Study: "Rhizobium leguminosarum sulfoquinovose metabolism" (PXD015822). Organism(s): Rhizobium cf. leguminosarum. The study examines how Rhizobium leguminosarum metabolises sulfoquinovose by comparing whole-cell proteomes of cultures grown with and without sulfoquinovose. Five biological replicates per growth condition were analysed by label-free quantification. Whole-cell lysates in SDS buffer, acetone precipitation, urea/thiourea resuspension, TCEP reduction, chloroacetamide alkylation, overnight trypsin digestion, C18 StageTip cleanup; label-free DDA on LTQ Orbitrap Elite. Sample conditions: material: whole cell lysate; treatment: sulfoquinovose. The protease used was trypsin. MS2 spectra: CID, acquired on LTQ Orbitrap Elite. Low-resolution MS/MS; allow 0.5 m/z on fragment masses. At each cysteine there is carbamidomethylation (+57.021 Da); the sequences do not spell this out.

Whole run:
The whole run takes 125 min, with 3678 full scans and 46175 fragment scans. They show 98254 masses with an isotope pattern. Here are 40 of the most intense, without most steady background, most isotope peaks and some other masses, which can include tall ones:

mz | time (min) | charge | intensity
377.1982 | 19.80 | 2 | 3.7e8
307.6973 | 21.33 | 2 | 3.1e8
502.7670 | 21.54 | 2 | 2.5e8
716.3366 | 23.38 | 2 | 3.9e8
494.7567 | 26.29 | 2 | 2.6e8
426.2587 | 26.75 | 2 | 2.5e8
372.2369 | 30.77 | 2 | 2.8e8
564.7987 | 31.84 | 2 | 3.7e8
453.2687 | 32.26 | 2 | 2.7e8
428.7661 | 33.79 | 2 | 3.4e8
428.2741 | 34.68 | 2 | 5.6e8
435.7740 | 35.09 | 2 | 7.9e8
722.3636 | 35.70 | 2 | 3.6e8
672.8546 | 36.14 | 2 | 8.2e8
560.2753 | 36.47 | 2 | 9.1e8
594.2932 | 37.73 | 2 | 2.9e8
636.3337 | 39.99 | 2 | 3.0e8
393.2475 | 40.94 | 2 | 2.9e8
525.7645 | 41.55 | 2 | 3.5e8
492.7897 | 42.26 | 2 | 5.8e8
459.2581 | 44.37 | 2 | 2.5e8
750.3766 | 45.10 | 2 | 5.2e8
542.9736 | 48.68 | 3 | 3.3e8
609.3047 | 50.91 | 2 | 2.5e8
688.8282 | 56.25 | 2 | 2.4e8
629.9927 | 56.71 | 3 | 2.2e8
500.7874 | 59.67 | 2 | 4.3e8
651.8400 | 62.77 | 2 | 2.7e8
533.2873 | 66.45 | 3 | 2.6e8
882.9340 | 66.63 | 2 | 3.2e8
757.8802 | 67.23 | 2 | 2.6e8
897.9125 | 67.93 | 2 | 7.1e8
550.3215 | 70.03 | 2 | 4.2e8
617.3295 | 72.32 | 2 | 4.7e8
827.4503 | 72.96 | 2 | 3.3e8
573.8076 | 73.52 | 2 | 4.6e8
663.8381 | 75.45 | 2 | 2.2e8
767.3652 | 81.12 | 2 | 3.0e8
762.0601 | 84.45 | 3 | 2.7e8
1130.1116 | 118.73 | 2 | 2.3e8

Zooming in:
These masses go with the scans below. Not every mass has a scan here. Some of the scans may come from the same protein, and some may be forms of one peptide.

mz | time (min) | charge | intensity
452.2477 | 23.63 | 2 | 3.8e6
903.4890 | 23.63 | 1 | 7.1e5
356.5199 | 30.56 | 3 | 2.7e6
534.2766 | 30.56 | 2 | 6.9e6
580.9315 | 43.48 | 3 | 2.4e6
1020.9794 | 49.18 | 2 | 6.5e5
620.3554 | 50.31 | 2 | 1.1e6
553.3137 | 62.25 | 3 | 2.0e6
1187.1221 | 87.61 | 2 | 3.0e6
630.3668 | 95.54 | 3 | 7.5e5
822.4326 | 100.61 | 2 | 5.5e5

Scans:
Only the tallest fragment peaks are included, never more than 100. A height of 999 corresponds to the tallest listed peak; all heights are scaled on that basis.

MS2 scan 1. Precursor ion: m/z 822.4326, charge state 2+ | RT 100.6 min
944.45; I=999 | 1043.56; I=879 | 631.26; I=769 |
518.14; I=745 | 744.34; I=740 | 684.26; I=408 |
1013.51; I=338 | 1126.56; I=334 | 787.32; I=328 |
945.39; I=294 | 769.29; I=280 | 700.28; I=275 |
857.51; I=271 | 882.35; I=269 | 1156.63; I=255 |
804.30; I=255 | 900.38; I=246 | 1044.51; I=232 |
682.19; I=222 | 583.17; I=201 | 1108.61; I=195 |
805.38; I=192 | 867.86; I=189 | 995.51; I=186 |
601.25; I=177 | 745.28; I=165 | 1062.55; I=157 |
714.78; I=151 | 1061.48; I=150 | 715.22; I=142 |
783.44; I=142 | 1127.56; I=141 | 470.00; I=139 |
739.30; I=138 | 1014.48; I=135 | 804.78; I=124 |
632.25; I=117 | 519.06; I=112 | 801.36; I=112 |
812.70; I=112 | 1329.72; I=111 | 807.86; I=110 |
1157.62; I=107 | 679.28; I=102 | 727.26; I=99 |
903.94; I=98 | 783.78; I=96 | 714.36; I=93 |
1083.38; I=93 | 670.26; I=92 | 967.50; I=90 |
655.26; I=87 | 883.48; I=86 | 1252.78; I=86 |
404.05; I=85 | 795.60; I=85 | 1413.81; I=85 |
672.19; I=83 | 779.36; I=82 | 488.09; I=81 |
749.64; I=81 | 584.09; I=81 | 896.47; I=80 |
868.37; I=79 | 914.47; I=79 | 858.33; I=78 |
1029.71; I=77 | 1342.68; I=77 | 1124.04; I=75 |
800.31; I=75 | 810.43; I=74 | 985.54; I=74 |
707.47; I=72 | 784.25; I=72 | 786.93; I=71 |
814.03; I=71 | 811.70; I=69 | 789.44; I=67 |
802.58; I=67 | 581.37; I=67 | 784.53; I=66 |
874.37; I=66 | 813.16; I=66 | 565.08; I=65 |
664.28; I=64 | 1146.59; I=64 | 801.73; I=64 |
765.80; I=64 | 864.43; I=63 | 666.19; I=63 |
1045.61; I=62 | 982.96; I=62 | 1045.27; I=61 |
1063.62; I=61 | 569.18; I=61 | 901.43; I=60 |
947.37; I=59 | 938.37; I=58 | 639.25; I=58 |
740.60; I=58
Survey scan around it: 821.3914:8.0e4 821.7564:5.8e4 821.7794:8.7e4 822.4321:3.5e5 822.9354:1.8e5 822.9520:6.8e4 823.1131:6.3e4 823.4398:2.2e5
Likeliest peptide: TEAGEIVSLILNNDR - toss-up, 50% / TEAGEIVSIILNNDR - toss-up, 50%
These differ only by I and L, which have the same mass.
Peak labels for the first candidate: 404.05 -> y3; 488.09 -> b5; 518.14 -> y4; 519.06 -> y4 13C; 583.17 -> b6-H2O; 584.09 -> b6-H2O 13C; 601.25 -> b6; 631.26 -> y5; 632.25 -> y5 13C; 682.19 -> b7-H2O; 700.28 -> b7; 707.47 -> y13++; 744.34 -> y6; 745.28 -> y6 13C; 769.29 -> b8-H2O; 787.32 -> b8; 857.51 -> y7; 858.33 -> y7 13C; 882.35 -> b9-H2O; 883.48 -> b9-H2O 13C; 900.38 -> b9; 901.43 -> b9 13C; 944.45 -> y8; 945.39 -> y8 13C; 985.54 -> a10; 995.51 -> b10-H2O; 1013.51 -> b10; 1014.48 -> b10 13C; 1043.56 -> y9; 1044.51 -> y9 13C; 1108.61 -> b11-H2O; 1126.56 -> b11; 1127.56 -> b11 13C; 1156.63 -> y10; 1157.62 -> y10 13C; 1342.68 -> y12; 1413.81 -> y13

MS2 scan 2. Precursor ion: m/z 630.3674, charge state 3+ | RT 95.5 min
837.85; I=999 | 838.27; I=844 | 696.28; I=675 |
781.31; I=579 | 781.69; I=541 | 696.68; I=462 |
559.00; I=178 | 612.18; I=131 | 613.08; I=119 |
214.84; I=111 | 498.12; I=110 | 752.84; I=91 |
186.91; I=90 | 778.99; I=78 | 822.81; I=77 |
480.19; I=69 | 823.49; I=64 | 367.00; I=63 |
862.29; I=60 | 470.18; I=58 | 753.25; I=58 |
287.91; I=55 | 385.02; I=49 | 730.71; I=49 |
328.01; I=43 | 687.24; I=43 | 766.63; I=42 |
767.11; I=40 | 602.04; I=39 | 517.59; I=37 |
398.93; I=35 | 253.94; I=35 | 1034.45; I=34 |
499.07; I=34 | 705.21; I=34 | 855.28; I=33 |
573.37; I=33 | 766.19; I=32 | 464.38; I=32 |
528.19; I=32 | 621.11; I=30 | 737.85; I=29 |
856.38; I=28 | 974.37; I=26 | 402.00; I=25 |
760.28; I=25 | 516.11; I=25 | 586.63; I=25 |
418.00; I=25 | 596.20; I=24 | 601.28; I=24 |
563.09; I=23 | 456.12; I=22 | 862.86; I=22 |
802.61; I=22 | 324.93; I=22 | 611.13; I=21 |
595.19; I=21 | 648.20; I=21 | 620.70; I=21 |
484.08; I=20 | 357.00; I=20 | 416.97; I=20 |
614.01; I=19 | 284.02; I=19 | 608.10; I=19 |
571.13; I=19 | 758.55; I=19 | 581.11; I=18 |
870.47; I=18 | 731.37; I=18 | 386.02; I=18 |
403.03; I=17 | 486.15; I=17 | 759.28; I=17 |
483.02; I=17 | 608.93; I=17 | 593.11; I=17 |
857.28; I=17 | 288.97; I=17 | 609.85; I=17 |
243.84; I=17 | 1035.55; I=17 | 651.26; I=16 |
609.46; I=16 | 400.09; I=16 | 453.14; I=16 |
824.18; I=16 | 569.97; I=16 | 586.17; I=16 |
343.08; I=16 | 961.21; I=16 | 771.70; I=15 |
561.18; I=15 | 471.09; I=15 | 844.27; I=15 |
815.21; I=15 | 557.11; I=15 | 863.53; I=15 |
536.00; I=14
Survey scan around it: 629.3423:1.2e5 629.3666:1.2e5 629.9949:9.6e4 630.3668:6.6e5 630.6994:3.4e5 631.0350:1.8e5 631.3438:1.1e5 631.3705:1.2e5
Likeliest peptide: TLIGLPFIPHIPGDTVAK - very likely, 90%
Peak labels: 186.91 -> a2; 214.84 -> b2; 328.01 -> b3; 385.02 -> b4; 386.02 -> b4 13C; 418.00 -> y4; 480.19 -> b5-H2O; 498.12 -> b5; 499.07 -> b5 13C; 517.59 -> y10++; 559.00 -> y16+++; 595.19 -> b6; 687.24 -> y7; 696.28 -> y13++; 752.84 -> y14++; 781.31 -> y15++; 837.85 -> y16++; 855.28 -> b8; 1034.45 -> y10; 1035.55 -> y10 13C

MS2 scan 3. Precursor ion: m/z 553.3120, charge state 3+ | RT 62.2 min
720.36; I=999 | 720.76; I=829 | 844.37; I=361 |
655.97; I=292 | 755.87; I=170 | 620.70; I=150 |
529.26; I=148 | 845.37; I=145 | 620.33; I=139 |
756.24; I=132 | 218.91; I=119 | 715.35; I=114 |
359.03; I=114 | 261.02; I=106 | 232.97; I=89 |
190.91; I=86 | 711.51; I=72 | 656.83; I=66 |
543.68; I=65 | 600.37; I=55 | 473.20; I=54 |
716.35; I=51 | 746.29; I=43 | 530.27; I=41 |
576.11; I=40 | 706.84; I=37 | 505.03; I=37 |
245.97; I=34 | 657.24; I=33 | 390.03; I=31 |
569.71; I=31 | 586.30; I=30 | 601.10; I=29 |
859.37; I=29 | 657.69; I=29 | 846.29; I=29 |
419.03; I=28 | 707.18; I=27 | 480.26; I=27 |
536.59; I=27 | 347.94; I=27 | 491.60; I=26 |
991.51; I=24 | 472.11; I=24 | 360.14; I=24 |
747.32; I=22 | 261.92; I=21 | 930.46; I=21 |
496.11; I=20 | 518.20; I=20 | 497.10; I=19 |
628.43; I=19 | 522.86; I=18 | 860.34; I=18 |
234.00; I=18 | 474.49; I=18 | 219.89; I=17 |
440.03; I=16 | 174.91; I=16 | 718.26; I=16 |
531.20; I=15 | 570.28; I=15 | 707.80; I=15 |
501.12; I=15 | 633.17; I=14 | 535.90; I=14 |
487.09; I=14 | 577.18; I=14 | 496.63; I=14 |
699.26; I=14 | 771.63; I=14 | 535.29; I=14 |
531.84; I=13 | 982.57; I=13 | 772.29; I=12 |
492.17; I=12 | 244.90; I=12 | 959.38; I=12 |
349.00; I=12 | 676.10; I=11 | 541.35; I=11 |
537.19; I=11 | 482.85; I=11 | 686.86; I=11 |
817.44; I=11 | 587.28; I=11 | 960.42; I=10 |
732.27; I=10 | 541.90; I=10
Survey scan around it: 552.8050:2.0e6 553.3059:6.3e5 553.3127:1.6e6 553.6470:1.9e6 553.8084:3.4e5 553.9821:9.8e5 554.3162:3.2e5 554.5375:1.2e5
Likeliest peptide: no peptide assigned

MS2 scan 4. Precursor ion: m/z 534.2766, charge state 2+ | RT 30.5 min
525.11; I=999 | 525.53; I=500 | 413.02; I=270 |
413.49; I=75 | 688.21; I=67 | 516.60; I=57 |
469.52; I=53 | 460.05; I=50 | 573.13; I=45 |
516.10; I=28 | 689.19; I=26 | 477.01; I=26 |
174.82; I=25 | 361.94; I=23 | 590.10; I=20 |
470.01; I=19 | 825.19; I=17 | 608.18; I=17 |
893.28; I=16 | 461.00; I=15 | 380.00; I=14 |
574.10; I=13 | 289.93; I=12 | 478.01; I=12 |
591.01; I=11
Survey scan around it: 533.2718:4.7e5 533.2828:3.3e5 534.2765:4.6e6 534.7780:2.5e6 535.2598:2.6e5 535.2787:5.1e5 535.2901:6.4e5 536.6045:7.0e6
Likeliest peptide: ELHDLGIDR - near certain, 99%
Peak labels: 174.82 -> y1; 289.93 -> y2; 361.94 -> b3-H2O; 380.00 -> b3; 413.02 -> y7++; 460.05 -> y4; 461.00 -> y4 13C; 469.52 -> y8++; 477.01 -> b4-H2O; 525.11 -> prec-H2O++; 573.13 -> y5; 574.10 -> y5 13C; 590.10 -> b5-H2O; 608.18 -> b5; 688.21 -> y6; 689.19 -> y6 13C; 893.28 -> b8

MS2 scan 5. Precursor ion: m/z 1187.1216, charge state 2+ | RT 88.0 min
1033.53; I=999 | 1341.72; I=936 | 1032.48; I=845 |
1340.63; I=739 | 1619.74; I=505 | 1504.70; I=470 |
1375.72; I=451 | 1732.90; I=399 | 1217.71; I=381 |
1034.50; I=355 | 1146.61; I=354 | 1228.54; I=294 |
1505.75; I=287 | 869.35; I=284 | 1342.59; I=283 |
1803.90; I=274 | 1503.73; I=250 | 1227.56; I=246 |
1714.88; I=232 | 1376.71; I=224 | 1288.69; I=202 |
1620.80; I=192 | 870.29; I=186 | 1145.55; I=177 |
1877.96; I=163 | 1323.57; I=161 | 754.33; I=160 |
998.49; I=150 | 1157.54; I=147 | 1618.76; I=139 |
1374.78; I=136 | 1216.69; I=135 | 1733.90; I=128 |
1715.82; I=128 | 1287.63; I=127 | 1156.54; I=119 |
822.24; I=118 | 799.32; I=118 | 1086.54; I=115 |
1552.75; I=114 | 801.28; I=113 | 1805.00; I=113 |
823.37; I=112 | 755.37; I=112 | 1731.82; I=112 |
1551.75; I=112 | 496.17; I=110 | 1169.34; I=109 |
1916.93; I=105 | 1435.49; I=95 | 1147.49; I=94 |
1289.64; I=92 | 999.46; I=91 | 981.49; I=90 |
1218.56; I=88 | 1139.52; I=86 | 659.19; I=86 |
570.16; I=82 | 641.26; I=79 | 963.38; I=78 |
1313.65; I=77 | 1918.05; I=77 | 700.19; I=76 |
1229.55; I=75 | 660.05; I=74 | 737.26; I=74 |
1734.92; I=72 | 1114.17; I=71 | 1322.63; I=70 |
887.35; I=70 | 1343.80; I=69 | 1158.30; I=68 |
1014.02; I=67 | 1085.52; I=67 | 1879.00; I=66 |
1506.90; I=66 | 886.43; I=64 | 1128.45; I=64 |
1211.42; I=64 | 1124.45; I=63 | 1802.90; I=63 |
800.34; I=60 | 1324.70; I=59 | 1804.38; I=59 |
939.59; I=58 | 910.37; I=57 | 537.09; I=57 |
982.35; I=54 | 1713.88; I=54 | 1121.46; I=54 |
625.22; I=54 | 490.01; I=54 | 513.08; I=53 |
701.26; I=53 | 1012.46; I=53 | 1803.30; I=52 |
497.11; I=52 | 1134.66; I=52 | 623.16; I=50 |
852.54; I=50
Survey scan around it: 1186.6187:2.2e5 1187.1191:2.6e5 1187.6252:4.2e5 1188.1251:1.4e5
Likeliest peptide: unknown

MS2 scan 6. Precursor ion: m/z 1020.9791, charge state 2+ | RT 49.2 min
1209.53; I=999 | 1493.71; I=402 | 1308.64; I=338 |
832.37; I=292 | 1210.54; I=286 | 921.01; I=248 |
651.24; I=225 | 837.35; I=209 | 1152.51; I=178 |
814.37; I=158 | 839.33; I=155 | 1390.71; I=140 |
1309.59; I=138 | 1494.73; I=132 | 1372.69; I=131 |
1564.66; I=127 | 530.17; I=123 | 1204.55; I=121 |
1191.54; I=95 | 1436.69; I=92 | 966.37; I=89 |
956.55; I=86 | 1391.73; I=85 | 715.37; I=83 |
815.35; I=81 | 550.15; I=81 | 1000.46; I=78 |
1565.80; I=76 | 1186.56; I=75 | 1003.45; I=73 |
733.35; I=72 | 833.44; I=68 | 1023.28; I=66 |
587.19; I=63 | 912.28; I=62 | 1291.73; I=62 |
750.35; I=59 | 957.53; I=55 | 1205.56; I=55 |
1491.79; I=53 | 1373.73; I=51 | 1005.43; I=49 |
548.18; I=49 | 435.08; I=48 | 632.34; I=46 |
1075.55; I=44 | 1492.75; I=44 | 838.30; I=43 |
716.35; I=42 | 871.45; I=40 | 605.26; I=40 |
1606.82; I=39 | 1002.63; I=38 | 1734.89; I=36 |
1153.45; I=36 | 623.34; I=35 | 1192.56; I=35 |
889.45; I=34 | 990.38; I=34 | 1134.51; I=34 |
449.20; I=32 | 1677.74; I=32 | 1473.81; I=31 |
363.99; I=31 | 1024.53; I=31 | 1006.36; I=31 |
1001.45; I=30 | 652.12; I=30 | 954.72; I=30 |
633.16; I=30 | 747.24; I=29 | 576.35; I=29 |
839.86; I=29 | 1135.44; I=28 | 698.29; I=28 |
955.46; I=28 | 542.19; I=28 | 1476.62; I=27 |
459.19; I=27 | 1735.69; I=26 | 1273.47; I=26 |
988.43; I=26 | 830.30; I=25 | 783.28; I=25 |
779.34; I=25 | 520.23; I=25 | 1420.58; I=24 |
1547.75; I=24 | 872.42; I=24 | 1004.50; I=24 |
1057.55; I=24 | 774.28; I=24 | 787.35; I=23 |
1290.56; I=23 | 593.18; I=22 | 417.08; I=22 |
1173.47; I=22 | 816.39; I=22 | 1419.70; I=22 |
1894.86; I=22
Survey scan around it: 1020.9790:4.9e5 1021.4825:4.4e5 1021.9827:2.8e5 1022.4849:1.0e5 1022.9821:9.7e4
Likeliest peptide: no confident match

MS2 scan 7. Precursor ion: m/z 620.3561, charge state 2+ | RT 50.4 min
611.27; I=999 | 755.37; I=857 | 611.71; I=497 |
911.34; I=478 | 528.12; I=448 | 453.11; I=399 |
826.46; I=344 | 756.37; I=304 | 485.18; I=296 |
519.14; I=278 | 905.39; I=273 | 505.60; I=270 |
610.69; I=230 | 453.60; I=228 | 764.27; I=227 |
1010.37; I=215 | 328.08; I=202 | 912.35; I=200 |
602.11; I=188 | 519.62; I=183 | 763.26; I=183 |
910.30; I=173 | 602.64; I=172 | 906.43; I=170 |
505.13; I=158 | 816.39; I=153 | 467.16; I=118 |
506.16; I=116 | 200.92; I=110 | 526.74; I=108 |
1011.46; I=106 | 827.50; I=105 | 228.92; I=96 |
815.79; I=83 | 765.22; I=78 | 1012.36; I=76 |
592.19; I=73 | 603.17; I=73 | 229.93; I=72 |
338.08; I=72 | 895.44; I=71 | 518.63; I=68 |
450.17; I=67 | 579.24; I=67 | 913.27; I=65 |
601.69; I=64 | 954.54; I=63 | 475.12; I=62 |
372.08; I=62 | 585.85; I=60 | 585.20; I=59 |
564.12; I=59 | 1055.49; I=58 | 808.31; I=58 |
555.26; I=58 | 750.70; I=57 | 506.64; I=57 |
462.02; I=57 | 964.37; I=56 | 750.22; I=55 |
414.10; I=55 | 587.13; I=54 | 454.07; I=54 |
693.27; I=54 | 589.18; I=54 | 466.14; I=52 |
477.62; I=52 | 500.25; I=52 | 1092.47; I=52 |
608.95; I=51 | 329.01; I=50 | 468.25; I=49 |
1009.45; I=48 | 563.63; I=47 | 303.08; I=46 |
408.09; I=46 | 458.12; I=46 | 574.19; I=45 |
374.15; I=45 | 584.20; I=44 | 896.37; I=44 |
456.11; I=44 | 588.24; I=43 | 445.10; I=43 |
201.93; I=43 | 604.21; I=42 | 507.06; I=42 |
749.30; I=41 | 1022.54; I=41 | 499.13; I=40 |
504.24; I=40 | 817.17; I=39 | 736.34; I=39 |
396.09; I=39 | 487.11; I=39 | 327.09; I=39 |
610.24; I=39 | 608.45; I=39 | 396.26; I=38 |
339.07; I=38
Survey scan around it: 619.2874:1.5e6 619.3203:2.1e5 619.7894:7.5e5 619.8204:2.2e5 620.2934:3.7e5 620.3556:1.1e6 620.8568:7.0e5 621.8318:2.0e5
Likeliest peptide: LATQAPAEILGR - very likely, 95%
Peak labels: 328.08 -> y3-NH3; 396.09 -> b4-H2O; 414.10 -> b4; 458.12 -> y4; 467.16 -> b5-H2O; 485.18 -> b5; 528.12 -> y10++; 611.27 -> prec-H2O++; 755.37 -> y7; 756.37 -> y7 13C; 764.27 -> b8-H2O; 826.46 -> y8; 827.50 -> y8 13C; 895.44 -> b9; 896.37 -> b9 13C; 954.54 -> y9; 1055.49 -> y10

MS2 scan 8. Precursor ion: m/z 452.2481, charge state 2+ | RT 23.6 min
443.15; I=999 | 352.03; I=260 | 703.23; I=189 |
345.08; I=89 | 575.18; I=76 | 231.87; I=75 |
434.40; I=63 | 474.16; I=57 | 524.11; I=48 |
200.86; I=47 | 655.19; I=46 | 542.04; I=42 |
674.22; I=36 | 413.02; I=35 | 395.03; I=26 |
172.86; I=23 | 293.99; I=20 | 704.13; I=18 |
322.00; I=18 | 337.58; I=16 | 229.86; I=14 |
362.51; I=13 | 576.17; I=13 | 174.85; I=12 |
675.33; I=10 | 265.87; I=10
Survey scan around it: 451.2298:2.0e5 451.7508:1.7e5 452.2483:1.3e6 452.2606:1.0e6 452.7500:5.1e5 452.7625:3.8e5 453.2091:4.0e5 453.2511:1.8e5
Likeliest peptide: QTVTELGR - very likely, 95%
Peak labels: 231.87 -> y2; 345.08 -> y3; 413.02 -> b4-NH3; 443.15 -> prec-H2O++; 474.16 -> y4; 542.04 -> b5-NH3; 575.18 -> y5; 576.17 -> y5 13C; 655.19 -> b6-NH3; 674.22 -> y6; 675.33 -> y6 13C

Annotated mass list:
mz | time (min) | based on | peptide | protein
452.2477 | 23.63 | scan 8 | QTVTELGR | Uncharacterized protein YjiS (DUF1127 family) (A0A7X0DV37)
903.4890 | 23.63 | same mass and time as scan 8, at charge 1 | QTVTELGR | Uncharacterized protein YjiS (DUF1127 family) (A0A7X0DV37)
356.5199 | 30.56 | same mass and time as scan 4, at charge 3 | ELHDLGIDR | Uncharacterized protein YjiS (DUF1127 family) (A0A7X0DV37)
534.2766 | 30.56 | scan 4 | ELHDLGIDR | Uncharacterized protein YjiS (DUF1127 family) (A0A7X0DV37)
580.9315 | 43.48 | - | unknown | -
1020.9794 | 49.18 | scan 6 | unknown | -
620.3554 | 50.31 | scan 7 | LATQAPAEILGR | Cytosine deaminase (A0A154I9K0)
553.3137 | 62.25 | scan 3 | unknown | -
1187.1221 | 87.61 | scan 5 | unknown | -
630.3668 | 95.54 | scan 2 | TLIGLPFIPHIPGDTVAK | Cytosine deaminase (A0A154I9K0)
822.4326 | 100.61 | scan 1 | TEAGEIVSLILNNDR (I or L uncertain) | Cytosine deaminase (A0A154I9K0)

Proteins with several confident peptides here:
- Scans 1, 2 and 7: 3 peptides of Cytosine deaminase (A4A59_32405, A0A154I9K0, Rhizobium leguminosarum). These scans cover residues 12-26, 66-83 and 338-349 of its 398 residues.
- Scans 4 and 8: 2 peptides of Uncharacterized protein YjiS (DUF1127 family) (GGE66_005142, A0A7X0DV37, Rhizobium leguminosarum). These scans cover residues 15-22 and 27-35 of its 48 residues.